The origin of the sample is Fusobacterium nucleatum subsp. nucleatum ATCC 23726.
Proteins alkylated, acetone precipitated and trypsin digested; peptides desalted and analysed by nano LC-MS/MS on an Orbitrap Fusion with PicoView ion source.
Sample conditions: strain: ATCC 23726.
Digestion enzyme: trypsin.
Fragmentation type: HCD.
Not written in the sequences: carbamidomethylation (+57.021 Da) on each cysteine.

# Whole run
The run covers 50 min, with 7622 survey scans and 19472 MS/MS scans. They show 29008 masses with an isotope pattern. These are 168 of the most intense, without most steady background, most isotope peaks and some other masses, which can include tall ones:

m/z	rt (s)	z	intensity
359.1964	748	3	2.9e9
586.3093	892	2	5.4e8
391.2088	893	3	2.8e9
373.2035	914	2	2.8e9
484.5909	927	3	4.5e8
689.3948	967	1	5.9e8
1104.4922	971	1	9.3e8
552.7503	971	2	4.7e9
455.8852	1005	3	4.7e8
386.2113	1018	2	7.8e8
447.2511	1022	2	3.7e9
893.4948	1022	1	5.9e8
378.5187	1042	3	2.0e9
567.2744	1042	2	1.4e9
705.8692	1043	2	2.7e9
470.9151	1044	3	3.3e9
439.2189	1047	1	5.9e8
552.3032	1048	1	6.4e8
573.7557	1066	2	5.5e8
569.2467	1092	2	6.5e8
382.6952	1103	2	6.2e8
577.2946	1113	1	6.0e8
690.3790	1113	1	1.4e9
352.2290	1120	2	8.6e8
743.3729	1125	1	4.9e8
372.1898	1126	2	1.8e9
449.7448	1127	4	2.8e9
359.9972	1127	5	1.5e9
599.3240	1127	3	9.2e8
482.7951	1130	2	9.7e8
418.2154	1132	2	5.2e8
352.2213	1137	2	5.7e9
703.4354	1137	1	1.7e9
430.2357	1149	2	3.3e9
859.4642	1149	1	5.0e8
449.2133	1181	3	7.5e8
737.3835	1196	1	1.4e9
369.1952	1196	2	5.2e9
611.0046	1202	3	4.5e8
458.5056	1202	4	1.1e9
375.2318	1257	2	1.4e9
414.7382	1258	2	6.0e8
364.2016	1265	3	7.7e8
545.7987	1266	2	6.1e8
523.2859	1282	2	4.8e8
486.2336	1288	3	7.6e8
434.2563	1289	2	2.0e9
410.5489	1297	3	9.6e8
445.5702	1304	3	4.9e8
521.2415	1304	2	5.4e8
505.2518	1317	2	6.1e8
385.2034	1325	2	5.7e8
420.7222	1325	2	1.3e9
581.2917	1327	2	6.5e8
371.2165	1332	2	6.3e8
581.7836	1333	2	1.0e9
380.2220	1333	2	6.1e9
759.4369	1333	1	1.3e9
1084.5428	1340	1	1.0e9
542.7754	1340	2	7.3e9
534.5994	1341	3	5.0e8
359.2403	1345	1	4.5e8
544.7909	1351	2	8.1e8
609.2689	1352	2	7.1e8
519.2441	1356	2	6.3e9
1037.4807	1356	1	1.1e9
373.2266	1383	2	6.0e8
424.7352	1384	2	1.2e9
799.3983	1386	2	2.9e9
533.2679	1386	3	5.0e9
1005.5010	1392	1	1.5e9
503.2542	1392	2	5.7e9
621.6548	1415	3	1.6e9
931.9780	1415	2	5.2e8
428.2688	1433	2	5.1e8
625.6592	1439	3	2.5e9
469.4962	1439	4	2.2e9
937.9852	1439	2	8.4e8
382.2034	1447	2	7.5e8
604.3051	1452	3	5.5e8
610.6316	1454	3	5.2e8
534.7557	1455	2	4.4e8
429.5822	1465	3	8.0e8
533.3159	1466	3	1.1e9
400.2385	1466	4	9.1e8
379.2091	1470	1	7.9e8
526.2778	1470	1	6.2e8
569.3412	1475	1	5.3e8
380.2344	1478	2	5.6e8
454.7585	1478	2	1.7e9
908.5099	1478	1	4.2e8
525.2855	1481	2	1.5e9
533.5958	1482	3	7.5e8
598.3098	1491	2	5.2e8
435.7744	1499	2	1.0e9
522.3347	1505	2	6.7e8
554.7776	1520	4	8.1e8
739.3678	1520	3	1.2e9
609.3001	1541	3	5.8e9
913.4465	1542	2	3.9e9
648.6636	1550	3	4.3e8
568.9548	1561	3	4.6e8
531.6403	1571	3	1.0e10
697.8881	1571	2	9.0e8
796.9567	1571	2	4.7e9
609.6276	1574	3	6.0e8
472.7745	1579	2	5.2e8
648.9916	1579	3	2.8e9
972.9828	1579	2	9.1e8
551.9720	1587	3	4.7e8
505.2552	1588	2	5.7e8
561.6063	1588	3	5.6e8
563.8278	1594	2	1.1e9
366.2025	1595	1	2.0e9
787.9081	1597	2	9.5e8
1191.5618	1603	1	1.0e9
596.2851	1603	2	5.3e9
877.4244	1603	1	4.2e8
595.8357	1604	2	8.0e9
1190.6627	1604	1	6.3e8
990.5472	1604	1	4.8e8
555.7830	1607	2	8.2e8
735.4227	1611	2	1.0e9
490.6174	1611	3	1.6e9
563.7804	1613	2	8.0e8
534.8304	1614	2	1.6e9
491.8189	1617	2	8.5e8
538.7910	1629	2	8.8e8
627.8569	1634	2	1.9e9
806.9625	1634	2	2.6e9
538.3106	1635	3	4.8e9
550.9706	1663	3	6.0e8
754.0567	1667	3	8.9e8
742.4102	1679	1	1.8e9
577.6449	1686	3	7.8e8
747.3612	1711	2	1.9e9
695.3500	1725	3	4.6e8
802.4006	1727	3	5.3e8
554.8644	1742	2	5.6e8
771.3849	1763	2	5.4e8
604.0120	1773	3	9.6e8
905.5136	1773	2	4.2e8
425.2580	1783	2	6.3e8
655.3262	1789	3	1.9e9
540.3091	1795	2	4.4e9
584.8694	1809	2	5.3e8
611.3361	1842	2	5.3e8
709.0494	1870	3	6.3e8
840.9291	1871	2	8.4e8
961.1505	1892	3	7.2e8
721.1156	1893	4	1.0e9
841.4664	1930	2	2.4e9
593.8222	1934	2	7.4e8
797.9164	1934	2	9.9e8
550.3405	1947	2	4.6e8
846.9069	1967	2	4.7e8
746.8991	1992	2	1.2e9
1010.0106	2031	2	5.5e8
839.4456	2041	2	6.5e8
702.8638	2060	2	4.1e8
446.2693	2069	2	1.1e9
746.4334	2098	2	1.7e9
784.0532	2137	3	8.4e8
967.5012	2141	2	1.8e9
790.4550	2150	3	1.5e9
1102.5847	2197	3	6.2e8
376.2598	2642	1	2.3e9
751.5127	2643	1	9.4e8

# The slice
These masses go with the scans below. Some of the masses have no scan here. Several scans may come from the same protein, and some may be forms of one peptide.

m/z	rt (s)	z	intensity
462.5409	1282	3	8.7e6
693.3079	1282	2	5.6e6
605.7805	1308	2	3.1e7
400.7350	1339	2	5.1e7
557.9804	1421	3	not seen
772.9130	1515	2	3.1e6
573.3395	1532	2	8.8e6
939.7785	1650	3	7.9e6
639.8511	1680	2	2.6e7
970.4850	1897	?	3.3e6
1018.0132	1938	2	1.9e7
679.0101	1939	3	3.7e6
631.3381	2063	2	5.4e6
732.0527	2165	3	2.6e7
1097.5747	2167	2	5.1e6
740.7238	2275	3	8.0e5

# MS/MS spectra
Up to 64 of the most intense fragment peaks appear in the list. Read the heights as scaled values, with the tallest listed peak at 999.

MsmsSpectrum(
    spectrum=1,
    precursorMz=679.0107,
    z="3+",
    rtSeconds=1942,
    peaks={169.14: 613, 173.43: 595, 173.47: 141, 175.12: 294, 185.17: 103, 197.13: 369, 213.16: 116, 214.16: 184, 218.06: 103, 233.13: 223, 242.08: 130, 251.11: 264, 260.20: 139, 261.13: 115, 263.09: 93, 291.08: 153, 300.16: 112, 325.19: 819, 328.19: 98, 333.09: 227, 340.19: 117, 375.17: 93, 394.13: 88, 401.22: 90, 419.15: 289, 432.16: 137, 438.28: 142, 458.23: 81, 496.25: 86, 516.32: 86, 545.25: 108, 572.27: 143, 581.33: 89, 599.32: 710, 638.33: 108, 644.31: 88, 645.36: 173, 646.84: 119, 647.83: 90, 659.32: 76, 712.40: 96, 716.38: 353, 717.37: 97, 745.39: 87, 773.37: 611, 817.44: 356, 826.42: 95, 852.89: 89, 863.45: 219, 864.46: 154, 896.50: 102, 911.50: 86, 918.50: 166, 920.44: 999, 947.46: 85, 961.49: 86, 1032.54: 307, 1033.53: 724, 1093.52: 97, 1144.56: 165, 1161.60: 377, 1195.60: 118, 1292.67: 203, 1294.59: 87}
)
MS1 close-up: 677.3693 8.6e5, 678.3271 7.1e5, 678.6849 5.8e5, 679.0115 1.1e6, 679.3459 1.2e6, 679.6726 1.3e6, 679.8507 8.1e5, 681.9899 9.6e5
Identified fragments: y1+ at 175.12 | y4+ at 516.32 | y5+ at 645.36 | y7+ at 817.44 | y8+ at 918.50 | y9+ at 1032.54 | y10+ at 1195.60 | y11+ at 1292.67 | y11++ at 646.84 | b2+ at 218.06 | b3+ at 333.09 | b4+ at 432.16 | b5+ at 545.25 | b6+ at 644.31 | y11-NH3++ at 638.33 | int(DVI) at 328.19 | int(PYN) at 375.17
Likeliest peptide: GCDVIVVPYNTTAEEVLR
Estimated probability: 99%
Other contenders: none in contention
From: Carbamoyl phosphate synthase small chain (carA, Q8RG87)

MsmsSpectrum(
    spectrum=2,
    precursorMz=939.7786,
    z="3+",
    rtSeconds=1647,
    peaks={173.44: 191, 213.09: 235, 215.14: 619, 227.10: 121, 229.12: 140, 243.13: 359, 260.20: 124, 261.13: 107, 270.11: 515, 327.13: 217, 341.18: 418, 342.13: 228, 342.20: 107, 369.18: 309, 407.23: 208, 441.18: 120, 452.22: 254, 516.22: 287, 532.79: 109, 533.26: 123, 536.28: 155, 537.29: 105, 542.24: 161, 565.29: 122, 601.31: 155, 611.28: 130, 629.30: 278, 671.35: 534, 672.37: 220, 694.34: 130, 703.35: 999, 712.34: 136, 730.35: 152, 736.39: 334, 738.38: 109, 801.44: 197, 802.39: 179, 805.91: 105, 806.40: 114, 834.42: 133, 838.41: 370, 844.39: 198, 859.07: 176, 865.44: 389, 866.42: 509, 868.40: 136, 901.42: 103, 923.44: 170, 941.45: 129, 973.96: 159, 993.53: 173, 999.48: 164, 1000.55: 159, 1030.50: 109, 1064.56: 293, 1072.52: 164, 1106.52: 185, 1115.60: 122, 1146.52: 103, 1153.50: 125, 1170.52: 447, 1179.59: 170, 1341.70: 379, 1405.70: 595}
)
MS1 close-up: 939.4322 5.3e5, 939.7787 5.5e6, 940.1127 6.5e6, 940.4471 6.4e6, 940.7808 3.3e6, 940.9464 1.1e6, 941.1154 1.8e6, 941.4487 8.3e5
Identified fragments: y2+ at 260.20 | y3+ at 407.23 | y4+ at 536.28 | y6+ at 736.39 | y7+ at 865.44 | y8+ at 993.53 | y9+ at 1064.56 | y9++ at 532.79 | y10+ at 1179.59 | y12+ at 1405.70 | y12++ at 703.35 | y17++ at 923.44 | y18++ at 973.96 | y19++ at 1030.50 | y24+++ at 859.07 | b2+ at 243.13 | y7-CH4SO+ at 801.44 | y10-CH4SO+ at 1115.60 | y12-CH4SO+ at 1341.70 | y12-CH4SO++ at 671.35 | y12-H2O++ at 694.34 | a2+ at 215.14 | int(PDG) at 270.11 | int(GPGD) at 327.13 | int(EPD) at 342.13 | int(PDGV) at 369.18 | int(PDGVM[Oxidation]) at 516.22 | int(PDGVM[Oxidation]L) at 629.30
Likeliest peptide: LEPDGVM[Oxidation]LTNGPGDPEDAKESIEM[Oxidation]IK
Estimated probability: 99%
Other contenders: none in contention
From: Carbamoyl phosphate synthase small chain (carA, Q8RG87)

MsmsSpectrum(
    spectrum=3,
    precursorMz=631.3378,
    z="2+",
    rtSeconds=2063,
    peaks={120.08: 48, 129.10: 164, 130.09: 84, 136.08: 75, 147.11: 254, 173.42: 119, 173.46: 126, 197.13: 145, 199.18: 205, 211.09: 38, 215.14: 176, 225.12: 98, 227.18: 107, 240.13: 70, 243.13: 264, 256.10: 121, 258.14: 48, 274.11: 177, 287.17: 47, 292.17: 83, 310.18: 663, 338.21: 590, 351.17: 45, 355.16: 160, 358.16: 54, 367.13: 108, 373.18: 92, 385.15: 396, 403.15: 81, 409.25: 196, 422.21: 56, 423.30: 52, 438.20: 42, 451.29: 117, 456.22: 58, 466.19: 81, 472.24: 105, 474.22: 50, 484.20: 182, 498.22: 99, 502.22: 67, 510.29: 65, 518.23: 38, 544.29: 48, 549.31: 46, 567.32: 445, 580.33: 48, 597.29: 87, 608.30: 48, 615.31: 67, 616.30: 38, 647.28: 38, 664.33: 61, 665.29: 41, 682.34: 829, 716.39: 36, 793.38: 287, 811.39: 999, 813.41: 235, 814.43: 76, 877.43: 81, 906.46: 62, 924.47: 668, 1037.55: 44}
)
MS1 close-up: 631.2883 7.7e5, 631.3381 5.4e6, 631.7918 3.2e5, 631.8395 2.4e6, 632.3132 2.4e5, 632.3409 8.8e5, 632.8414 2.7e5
Identified fragments: y1+ at 147.11 | y2+ at 310.18 | y3+ at 409.25 | y4+ at 510.29 | y5+ at 567.32 | y6+ at 682.34 | y7+ at 811.39 | y8+ at 924.47 | y9+ at 1037.55 | b2+ at 225.12 | b3+ at 338.21 | b4+ at 451.29 | b5+ at 580.33 | y1-H2O+ at 129.10 | y1-NH3+ at 130.09 | y2-H2O+ at 292.17 | y5-H2O+ at 549.31 | y6-H2O+ at 664.33 | y7-H2O+ at 793.38 | y8-H2O+ at 906.46 | a2+ at 197.13 | a4+ at 423.30 | int(LI-CO) at 199.18 | int(LE-CO) at 215.14 | int(LI) at 227.18 | int(GTV-H2O) at 240.13 | int(LE) at 243.13 | int(GTV) at 258.14 | int(DGTV) at 373.18 | imm. Y at 136.08
Likeliest peptide: [Gln->pyro-Glu]-QLILEDGTVYK
Estimated probability: 99%
Other contenders: none in contention
From: Carbamoyl phosphate synthase small chain (carA, Q8RG87)

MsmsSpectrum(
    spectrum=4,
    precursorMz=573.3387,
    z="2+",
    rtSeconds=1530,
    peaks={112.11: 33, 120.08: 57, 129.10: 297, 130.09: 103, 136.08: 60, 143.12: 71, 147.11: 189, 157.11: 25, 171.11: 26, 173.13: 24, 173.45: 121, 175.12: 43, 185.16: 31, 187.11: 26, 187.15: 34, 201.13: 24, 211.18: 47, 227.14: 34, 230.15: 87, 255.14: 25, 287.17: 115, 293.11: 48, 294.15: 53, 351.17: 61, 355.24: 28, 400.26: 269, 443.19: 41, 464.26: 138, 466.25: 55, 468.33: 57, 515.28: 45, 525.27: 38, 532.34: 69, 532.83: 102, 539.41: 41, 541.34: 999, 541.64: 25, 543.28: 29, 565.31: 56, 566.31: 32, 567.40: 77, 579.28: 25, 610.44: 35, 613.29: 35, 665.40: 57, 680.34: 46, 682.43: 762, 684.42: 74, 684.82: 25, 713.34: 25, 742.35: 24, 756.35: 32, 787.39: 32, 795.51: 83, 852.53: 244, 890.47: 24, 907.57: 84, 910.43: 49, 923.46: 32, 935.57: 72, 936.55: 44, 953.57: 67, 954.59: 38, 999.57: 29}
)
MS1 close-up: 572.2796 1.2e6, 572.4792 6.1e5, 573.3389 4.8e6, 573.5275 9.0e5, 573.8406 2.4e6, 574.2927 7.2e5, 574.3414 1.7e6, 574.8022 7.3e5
Identified fragments: y1+ at 147.11 | y2+ at 294.15 | y3+ at 351.17 | y4+ at 464.26 | y5+ at 579.28 | b3+ at 355.24 | b4+ at 468.33 | b5+ at 567.40 | b6+ at 682.43 | b7+ at 795.51 | b8+ at 852.53 | b9+ at 999.57 | y1-H2O+ at 129.10 | y1-NH3+ at 130.09 | y2-CH4SO+ at 230.15 | y3-CH4SO+ at 287.17 | y4-CH4SO+ at 400.26 | y5-CH4SO+ at 515.28 | b6-NH3+ at 665.40 | b9-CH4SO+ at 935.57 | a5+ at 539.41 | prec-CH4SO++ at 541.34
Likeliest peptide: RVVLVDLGM[Oxidation]K
Estimated probability: 99%
Other contenders: none in contention
From: Carbamoyl phosphate synthase small chain (carA, Q8RG87)

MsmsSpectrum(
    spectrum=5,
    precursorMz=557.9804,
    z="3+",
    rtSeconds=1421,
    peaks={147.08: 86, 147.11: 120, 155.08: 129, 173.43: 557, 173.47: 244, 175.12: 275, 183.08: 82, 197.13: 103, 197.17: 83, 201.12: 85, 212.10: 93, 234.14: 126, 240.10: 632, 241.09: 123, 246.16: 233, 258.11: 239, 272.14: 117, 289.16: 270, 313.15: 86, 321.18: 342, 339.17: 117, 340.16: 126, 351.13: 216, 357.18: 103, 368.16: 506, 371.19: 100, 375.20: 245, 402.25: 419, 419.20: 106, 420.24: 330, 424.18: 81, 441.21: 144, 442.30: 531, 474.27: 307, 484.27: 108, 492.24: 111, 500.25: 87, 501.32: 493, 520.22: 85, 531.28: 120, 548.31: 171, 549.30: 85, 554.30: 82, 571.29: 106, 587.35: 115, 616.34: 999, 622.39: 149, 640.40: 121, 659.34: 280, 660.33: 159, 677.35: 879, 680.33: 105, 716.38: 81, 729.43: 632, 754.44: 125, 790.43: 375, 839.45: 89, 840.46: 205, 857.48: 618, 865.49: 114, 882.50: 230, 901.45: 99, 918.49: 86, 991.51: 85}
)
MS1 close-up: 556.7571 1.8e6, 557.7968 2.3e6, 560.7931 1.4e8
Identified fragments: y1+ at 147.11 | y2+ at 234.14 | y3+ at 321.18 | y4+ at 420.24 | y5+ at 548.31 | y6+ at 677.35 | y7+ at 790.43 | y8+ at 918.49 | b4+ at 442.30 | b6+ at 640.40 | b7+ at 754.44 | b8+ at 882.50 | y5-NH3+ at 531.28 | y6-H2O+ at 659.34 | y8-NH3+ at 901.45 | b6-H2O+ at 622.39 | b10-NH3++ at 554.30 | int(PTN) at 313.15 | int(QIE) at 371.19
Likeliest peptide: KTVLPTNQIEQVSSK
Estimated probability: 99%
Other contenders: none in contention
From: Carbamoyl phosphate synthase small chain (carA, Q8RG87)
Probable co-eluting peptide: EQQLDVINR [z=2] - y1+ at 175.12 | b2+ at 258.11 | y2+ at 289.16 | y3+ at 402.25 | y4+ at 501.32 | y5+ at 616.34 | y6+ at 729.43 | y7+ at 857.48

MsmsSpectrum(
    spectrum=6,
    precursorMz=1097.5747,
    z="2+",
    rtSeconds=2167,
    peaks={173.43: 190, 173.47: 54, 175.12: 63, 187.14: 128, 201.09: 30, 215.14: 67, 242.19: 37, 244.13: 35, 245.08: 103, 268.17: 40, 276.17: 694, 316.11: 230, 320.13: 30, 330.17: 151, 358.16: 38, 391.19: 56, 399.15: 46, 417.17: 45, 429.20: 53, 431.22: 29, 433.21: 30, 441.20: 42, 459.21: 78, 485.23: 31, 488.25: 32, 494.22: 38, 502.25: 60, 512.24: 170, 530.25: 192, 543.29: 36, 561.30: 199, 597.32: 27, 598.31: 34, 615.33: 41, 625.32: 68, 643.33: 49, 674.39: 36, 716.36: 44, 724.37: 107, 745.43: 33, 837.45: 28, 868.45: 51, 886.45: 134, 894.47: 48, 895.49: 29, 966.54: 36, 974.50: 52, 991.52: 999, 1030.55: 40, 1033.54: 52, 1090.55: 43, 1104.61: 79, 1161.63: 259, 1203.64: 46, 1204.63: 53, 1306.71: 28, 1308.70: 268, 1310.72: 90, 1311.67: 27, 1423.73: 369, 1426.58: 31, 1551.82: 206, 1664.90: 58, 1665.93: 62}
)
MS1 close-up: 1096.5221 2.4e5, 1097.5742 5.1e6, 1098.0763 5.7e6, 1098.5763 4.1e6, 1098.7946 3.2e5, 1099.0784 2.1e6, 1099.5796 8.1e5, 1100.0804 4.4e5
Identified fragments: y1+ at 175.12 | y2+ at 276.17 | y3+ at 391.19 | y5+ at 561.30 | y6+ at 724.37 | y7+ at 837.45 | y8+ at 894.47 | y9+ at 991.52 | y10+ at 1104.61 | y11+ at 1161.63 | y12+ at 1308.70 | y13+ at 1423.73 | y14+ at 1551.82 | y15+ at 1664.90 | b2+ at 215.14 | b3+ at 330.17 | b4+ at 459.21 | b5+ at 530.25 | b6+ at 643.33 | b8+ at 886.45 | b10+ at 1090.55 | b11+ at 1203.64 | y5-H2O+ at 543.29 | y9-NH3+ at 974.50 | b4-H2O+ at 441.20 | b5-H2O+ at 512.24 | b6-H2O+ at 625.32 | b8-H2O+ at 868.45 | a2+ at 187.14 | a5+ at 502.25 | a6+ at 615.33 | int(EA) at 201.09 | int(LK) at 242.19 | int(KD) at 244.13 | int(DE) at 245.08 | int(GIP) at 268.17 | int(DEA) at 316.11 | int(DFG) at 320.13 | int(LDE) at 358.16 | int(LDEA) at 429.20 | int(DFGI) at 433.21 | b11+ iso1 at 1204.63
Likeliest peptide: TLDEALKDFGIPGIYGIDTR
Estimated probability: 99%
Other contenders: none in contention
From: Carbamoyl phosphate synthase small chain (carA, Q8RG87)

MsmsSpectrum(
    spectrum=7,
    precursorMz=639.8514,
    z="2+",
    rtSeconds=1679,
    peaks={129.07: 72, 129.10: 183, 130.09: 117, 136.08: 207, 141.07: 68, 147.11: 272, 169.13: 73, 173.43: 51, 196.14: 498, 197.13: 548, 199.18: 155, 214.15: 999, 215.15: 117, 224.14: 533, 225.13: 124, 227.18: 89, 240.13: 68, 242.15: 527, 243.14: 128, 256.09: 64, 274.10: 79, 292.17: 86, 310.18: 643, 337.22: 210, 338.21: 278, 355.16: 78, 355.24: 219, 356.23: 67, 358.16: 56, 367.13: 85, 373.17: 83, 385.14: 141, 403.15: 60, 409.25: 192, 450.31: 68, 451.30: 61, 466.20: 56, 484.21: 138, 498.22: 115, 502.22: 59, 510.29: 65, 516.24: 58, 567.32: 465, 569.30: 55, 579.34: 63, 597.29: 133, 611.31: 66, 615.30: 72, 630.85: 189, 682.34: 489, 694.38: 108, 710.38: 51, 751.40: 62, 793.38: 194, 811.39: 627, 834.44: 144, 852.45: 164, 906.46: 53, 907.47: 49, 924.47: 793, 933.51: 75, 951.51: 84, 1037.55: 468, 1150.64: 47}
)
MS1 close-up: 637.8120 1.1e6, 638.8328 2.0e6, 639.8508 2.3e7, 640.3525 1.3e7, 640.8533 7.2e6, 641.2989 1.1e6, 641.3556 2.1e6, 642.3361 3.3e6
Against scan 3, the neutral mass is about 17.03 Da heavier. The peaks in common include that scan's y2+, y3+, y4+, y5+, y6+, y7+, y8+ and y9+. Shifted by that mass: that scan's b2+ to 242.15, b3+ to 355.24.
Identified fragments: y1+ at 147.11 | y2+ at 310.18 | y3+ at 409.25 | y4+ at 510.29 | y5+ at 567.32 | y6+ at 682.34 | y7+ at 811.39 | y8+ at 924.47 | y9+ at 1037.55 | y10+ at 1150.64 | b2+ at 242.15 | b3+ at 355.24 | y1-H2O+ at 129.10 | y1-NH3+ at 130.09 | y2-H2O+ at 292.17 | y7-H2O+ at 793.38 | y8-H2O+ at 906.46 | b2-H2O+ at 224.14 | b3-H2O+ at 337.22 | b3-NH3+ at 338.21 | b4-H2O+ at 450.31 | b4-NH3+ at 451.30 | b6-H2O+ at 694.38 | b7-H2O+ at 751.40 | b8-H2O+ at 852.45 | b9-H2O+ at 951.51 | a2+ at 214.15 | prec-H2O++ at 630.85 | int(LI-CO) at 199.18 | int(LI) at 227.18 | int(DGT-H2O) at 256.09 | int(DGT) at 274.10 | int(LED) at 358.16 | int(DGTV) at 373.17 | int(EDGT) at 403.15 | imm. Y at 136.08
Likeliest peptide: QLILEDGTVYK
Estimated probability: 99%
Other contenders: none in contention
From: Carbamoyl phosphate synthase small chain (carA, Q8RG87)

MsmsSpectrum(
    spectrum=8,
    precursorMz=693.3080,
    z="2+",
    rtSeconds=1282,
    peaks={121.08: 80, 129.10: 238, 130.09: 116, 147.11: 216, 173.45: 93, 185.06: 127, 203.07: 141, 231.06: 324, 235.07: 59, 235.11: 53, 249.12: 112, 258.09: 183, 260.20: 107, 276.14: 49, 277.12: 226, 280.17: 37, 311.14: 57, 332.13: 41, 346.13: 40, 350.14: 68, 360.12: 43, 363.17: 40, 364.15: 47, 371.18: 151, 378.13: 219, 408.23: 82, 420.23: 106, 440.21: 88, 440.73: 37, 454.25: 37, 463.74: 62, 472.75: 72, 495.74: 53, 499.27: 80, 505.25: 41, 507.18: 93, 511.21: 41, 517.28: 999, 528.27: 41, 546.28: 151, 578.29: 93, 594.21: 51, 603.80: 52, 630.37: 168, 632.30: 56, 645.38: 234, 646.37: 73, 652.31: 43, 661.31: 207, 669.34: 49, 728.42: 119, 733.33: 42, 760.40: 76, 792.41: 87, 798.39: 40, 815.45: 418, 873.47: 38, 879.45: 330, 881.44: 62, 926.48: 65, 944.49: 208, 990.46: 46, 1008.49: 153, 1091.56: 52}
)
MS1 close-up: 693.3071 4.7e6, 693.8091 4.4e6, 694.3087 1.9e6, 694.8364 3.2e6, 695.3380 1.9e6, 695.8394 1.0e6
Identified fragments: y1+ at 147.11 | y2+ at 260.20 | y3+ at 420.23 | y4+ at 517.28 | y5+ at 645.38 | y6+ at 792.41 | y7+ at 879.45 | y8+ at 1008.49 | y9++ at 578.29 | b2+ at 231.06 | b3+ at 378.13 | b4+ at 507.18 | b5+ at 594.21 | y1-H2O+ at 129.10 | y1-NH3+ at 130.09 | y4-H2O+ at 499.27 | y6-CH4SO+ at 728.42 | y7-CH4SO+ at 815.45 | y8-CH4SO+ at 944.49 | y8-H2O++ at 495.74 | y9-CH4SO+ at 1091.56 | y9-CH4SO++ at 546.28 | a2+ at 203.07 | a3+ at 350.14 | prec-CH4SO++ at 661.31 | int(FE-CO) at 249.12 | int(PC) at 258.09 | int(M[Oxidation]K) at 276.14 | int(FE) at 277.12 | int(SM[Oxidation]K) at 363.17 | int(FES) at 364.15 | int(PCI) at 371.18
Likeliest peptide: DDFESM[Oxidation]KPCIK
Estimated probability: 99%
Other contenders: none in contention
From: Carbamoyl phosphate synthase small chain (carA, Q8RG87)

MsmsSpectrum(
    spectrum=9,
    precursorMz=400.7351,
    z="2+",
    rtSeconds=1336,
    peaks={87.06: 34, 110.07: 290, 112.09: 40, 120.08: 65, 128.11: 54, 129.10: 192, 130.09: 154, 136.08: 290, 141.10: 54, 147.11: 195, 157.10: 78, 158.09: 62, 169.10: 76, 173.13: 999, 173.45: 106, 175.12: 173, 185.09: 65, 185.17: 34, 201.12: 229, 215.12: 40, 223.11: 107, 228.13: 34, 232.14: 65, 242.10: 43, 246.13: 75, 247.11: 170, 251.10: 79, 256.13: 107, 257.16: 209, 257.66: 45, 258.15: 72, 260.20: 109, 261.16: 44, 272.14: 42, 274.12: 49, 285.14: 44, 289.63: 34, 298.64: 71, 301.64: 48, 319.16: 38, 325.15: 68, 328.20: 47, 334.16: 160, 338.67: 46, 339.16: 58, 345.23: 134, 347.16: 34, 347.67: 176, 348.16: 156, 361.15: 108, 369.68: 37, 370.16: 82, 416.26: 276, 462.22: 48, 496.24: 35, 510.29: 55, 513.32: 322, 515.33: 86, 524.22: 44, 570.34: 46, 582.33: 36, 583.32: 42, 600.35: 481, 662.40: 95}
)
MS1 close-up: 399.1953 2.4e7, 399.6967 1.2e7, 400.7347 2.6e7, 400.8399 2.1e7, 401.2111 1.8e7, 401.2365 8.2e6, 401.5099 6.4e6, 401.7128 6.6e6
Identified fragments: y1+ at 175.12 | y2+ at 232.14 | y3+ at 345.23 | y4+ at 416.26 | y5+ at 513.32 | y5++ at 257.16 | y6+ at 600.35 | b2+ at 201.12 | y1-NH3+ at 158.09 | y2-NH3+ at 215.12 | y3-NH3+ at 328.20 | y6-NH3+ at 583.32 | a2+ at 173.13 | int(PA-CO) at 141.10 | int(SP-CO) at 157.10 | int(PA) at 169.10 | int(SP) at 185.09 | int(SPA) at 256.13 | imm. R-NH3 at 112.09
Likeliest peptide: SISPALGR
Estimated probability: 99%
Other contenders: none in contention
From: Carbamoyl phosphate synthase small chain (carA, Q8RG87)

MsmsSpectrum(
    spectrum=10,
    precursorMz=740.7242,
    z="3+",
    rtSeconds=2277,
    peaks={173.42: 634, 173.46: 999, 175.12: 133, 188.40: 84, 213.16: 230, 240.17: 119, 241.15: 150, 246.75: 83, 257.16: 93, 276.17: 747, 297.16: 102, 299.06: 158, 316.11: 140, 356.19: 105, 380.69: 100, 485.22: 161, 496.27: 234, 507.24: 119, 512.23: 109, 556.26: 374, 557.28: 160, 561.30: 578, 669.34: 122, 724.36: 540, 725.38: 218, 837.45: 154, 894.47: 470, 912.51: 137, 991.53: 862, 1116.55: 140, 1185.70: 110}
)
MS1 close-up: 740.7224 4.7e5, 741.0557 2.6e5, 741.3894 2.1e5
Against scan 6, the neutral mass is about 26.02 Da heavier. Recurring here: scan 6's y1+, y2+, y5+, y6+, y7+, y8+ and y9+. Moved by the same mass: scan 6's b2+ to 241.15, b3+ to 356.19, b4+ to 485.22, b5+ to 556.26, b6+ to 669.34.
Identified fragments: y1+ at 175.12 | y2+ at 276.17 | y5+ at 561.30 | y6+ at 724.36 | y7+ at 837.45 | y8+ at 894.47 | y9+ at 991.53 | y9++ at 496.27 | b2+ at 241.15 | b3+ at 356.19 | b4+ at 485.22 | b5+ at 556.26 | b6+ at 669.34 | b10+ at 1116.55 | a2+ at 213.16 | int(DEA) at 316.11
Likeliest peptide: [Delta:H(2)C(2)]-TLDEALKDFGIPGIYGIDTR
Estimated probability: 90%
Other contenders: none in contention
From: Carbamoyl phosphate synthase small chain (carA, Q8RG87)

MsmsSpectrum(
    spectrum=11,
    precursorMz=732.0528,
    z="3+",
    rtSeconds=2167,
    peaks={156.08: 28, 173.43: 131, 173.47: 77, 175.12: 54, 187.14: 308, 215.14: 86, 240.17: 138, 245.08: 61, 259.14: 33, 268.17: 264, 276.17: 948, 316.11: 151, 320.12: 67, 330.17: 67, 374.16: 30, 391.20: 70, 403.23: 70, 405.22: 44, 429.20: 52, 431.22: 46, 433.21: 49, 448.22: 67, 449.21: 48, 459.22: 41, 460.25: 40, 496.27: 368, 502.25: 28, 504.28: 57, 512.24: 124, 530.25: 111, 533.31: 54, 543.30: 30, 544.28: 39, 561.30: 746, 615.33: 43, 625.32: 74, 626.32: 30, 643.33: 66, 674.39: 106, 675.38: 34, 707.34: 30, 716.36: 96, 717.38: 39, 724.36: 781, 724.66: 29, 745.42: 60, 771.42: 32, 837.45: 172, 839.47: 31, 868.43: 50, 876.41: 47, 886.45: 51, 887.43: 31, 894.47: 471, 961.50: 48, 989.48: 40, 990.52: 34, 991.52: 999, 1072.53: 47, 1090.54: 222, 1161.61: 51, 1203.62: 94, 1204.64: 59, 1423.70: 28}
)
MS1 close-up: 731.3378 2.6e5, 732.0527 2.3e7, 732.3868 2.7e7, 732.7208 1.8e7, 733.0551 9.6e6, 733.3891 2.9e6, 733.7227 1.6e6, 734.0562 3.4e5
Same neutral mass as scan 6, in a different charge state and at about the same time. Shared peaks include that scan's y2+, y3+, y5+, y6+, y7+, y8+, y9+ and y11+.
Identified fragments: y1+ at 175.12 | y2+ at 276.17 | y3+ at 391.20 | y4+ at 504.28 | y5+ at 561.30 | y6+ at 724.36 | y7+ at 837.45 | y8+ at 894.47 | y9+ at 991.52 | y9++ at 496.27 | y11+ at 1161.61 | y18++ at 990.52 | b2+ at 215.14 | b3+ at 330.17 | b4+ at 459.22 | b5+ at 530.25 | b6+ at 643.33 | b7+ at 771.42 | b8+ at 886.45 | b10+ at 1090.54 | b11+ at 1203.62 | y2-NH3+ at 259.14 | y3-NH3+ at 374.16 | y5-NH3+ at 544.28 | y6-NH3+ at 707.34 | b5-H2O+ at 512.24 | b6-H2O+ at 625.32 | b8-H2O+ at 868.43 | b10-H2O+ at 1072.53 | a2+ at 187.14 | a5+ at 502.25 | int(DE) at 245.08 | int(GIP) at 268.17 | int(DEA) at 316.11 | int(DFG) at 320.12 | int(LDEA) at 429.20 | int(DFGI) at 433.21 | int(KDFG) at 448.22
Likeliest peptide: TLDEALKDFGIPGIYGIDTR
Estimated probability: 99%
Other contenders: none in contention
From: Carbamoyl phosphate synthase small chain (carA, Q8RG87)

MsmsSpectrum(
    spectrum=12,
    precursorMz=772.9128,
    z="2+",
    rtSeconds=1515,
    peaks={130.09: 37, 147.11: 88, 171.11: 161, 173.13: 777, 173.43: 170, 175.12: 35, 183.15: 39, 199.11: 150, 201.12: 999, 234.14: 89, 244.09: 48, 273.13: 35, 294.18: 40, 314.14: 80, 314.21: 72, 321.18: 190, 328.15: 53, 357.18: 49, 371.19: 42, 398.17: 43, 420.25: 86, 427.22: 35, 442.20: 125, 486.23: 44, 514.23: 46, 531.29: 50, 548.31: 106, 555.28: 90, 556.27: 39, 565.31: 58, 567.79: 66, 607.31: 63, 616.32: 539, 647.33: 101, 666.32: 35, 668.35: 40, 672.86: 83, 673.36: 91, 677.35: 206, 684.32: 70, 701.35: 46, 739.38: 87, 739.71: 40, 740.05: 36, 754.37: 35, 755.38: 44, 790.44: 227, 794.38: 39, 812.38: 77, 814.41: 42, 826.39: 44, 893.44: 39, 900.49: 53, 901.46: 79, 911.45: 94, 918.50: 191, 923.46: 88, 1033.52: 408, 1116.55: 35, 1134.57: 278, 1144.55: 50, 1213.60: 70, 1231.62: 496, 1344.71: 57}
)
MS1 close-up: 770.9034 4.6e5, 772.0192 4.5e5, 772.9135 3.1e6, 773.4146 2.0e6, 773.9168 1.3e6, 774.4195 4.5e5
Compared with scan 5, the neutral mass is about 127.11 Da lighter. Recurring here: that scan's y1+, y2+, y3+, y4+, y5+, y6+, y7+ and y8+.
Identified fragments: y1+ at 147.11 | y2+ at 234.14 | y3+ at 321.18 | y4+ at 420.25 | y5+ at 548.31 | y6+ at 677.35 | y7+ at 790.44 | y8+ at 918.50 | y9+ at 1033.52 | y10+ at 1134.57 | y10++ at 567.79 | y11+ at 1231.62 | y11++ at 616.32 | y12+ at 1344.71 | y12++ at 672.86 | b2+ at 201.12 | b3+ at 314.21 | y1-NH3+ at 130.09 | y5-NH3+ at 531.29 | y8-H2O+ at 900.49 | y8-NH3+ at 901.46 | y10-H2O+ at 1116.55 | y11-H2O+ at 1213.60 | y11-H2O++ at 607.31 | a2+ at 173.13 | int(PT-CO) at 171.11 | int(PT) at 199.11 | int(N[Deamidated]Q) at 244.09 | int(PTN[Deamidated]) at 314.14 | int(N[Deamidated]QI) at 357.18 | int(QIE) at 371.19 | int(LPTN[Deamidated]) at 427.22 | int(PTN[Deamidated]Q) at 442.20 | int(PTN[Deamidated]QI) at 555.28 | y12++ iso1 at 673.36
Likeliest peptide: TVLPTN[Deamidated]QIEQVSSK
Estimated probability: 99%
Other contenders: none in contention
From: Carbamoyl phosphate synthase small chain (carA, Q8RG87)

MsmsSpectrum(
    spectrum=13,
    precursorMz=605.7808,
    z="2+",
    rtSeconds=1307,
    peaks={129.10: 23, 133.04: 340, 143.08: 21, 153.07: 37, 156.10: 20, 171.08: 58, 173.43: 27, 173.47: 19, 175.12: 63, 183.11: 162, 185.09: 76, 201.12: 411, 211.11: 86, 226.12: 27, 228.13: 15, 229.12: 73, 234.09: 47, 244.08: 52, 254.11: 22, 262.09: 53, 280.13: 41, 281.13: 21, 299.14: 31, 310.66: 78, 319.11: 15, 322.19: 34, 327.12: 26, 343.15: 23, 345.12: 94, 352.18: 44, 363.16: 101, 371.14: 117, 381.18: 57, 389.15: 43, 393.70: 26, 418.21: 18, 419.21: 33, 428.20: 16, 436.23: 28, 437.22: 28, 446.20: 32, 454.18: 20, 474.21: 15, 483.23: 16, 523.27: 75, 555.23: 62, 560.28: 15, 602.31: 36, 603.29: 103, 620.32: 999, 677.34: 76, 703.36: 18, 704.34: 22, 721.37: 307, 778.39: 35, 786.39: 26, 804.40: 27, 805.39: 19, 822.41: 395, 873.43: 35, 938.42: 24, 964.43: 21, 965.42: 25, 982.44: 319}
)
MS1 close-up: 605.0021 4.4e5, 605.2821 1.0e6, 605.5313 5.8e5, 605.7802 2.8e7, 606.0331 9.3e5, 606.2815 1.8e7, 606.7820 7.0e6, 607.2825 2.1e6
Identified fragments: y1+ at 175.12 | y2+ at 322.19 | y3+ at 436.23 | y4+ at 523.27 | y5+ at 620.32 | y5++ at 310.66 | y6+ at 721.37 | y7+ at 822.41 | y8+ at 982.44 | b2+ at 229.12 | b3+ at 389.15 | y3-NH3+ at 419.21 | y5-H2O+ at 602.31 | y5-NH3+ at 603.29 | y6-H2O+ at 703.36 | y6-NH3+ at 704.34 | y6-H2O++ at 352.18 | y7-H2O+ at 804.40 | y7-NH3+ at 805.39 | y8-H2O+ at 964.43 | y8-NH3+ at 965.42 | b2-H2O+ at 211.11 | b3-H2O+ at 371.14 | a2+ at 201.12 | int(PS) at 185.09 | int(CT-CO) at 234.09 | int(CT-H2O) at 244.08 | int(CT) at 262.09 | int(PSN-H2O) at 281.13 | int(PSN) at 299.14 | int(PSNF) at 446.20 | imm. C(cam) at 133.04
Likeliest peptide: EVCTTPSNFR
Estimated probability: 99%
Other contenders: none in contention
From: a variant or close relative of Carbamoyl phosphate synthase small chain (carA, Q8RG87)

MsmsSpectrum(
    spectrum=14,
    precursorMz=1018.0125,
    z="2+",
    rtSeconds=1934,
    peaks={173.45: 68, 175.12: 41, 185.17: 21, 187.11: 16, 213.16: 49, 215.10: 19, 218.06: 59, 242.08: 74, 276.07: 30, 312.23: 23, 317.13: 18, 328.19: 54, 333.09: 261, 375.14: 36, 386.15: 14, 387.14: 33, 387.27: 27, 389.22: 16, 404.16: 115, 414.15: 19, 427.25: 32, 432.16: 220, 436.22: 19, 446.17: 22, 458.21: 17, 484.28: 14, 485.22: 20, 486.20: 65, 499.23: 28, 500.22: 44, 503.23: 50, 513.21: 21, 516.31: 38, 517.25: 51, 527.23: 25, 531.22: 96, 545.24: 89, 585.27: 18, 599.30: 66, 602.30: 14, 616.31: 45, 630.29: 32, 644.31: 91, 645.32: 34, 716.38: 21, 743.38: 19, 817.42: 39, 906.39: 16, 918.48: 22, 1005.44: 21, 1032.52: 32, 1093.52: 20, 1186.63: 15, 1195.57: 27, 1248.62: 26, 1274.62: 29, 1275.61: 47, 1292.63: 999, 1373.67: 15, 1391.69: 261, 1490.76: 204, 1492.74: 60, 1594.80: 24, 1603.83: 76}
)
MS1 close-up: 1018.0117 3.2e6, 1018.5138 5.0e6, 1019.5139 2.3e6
The same neutral mass as scan 1, in a different charge state and at about the same time. Shared peaks include scan 1's b2+, b3+, b4+, b5+, b6+, y1+, y4+ and y9+.
Identified fragments: y1+ at 175.12 | y3+ at 387.27 | y4+ at 516.31 | y6+ at 716.38 | y8+ at 918.48 | y9+ at 1032.52 | y11+ at 1292.63 | y12+ at 1391.69 | y13+ at 1490.76 | b2+ at 218.06 | b3+ at 333.09 | b4+ at 432.16 | b5+ at 545.24 | b6+ at 644.31 | b7+ at 743.38 | y11-H2O+ at 1274.62 | y11-NH3+ at 1275.61 | b4-H2O+ at 414.15 | b5-H2O+ at 527.23 | a4+ at 404.16 | a6+ at 616.31 | int(VI-CO) at 185.17 | int(DV-CO) at 187.11 | int(VI) at 213.16 | int(DV) at 215.10 | int(CD) at 276.07 | int(VIV) at 312.23 | int(DVI) at 328.19 | int(DVIV) at 427.25
Likeliest peptide: GCDVIVVPYNTTAEEVLR
Estimated probability: 99%
Other contenders: none in contention
From: Carbamoyl phosphate synthase small chain (carA, Q8RG87)

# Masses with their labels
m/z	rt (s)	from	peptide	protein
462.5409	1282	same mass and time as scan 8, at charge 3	DDFESM[Oxidation]KPCIK	carA
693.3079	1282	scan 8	DDFESM[Oxidation]KPCIK	carA
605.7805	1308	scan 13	EVCTTPSNFR	a variant or close relative of carA
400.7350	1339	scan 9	SISPALGR	carA
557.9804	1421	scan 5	KTVLPTNQIEQVSSK	carA
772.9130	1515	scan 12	TVLPTN[Deamidated]QIEQVSSK	carA
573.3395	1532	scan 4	RVVLVDLGM[Oxidation]K	carA
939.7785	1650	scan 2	LEPDGVM[Oxidation]LTNGPGDPEDAKESIEM[Oxidation]IK	carA
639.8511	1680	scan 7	QLILEDGTVYK	carA
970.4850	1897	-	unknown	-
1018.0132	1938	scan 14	GCDVIVVPYNTTAEEVLR	carA
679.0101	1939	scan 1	GCDVIVVPYNTTAEEVLR	carA
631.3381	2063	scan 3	[Gln->pyro-Glu]-QLILEDGTVYK	carA
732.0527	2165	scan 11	TLDEALKDFGIPGIYGIDTR	carA
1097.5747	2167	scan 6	TLDEALKDFGIPGIYGIDTR	carA
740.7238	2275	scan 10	[Delta:H(2)C(2)]-TLDEALKDFGIPGIYGIDTR	carA

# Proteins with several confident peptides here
- Scans 1, 2, 3, 4, 5, 6, 7, 8, 9, 10, 11, 12, 13 and 14: 10 peptides of Carbamoyl phosphate synthase small chain (carA, Q8RG87) or of its close relatives.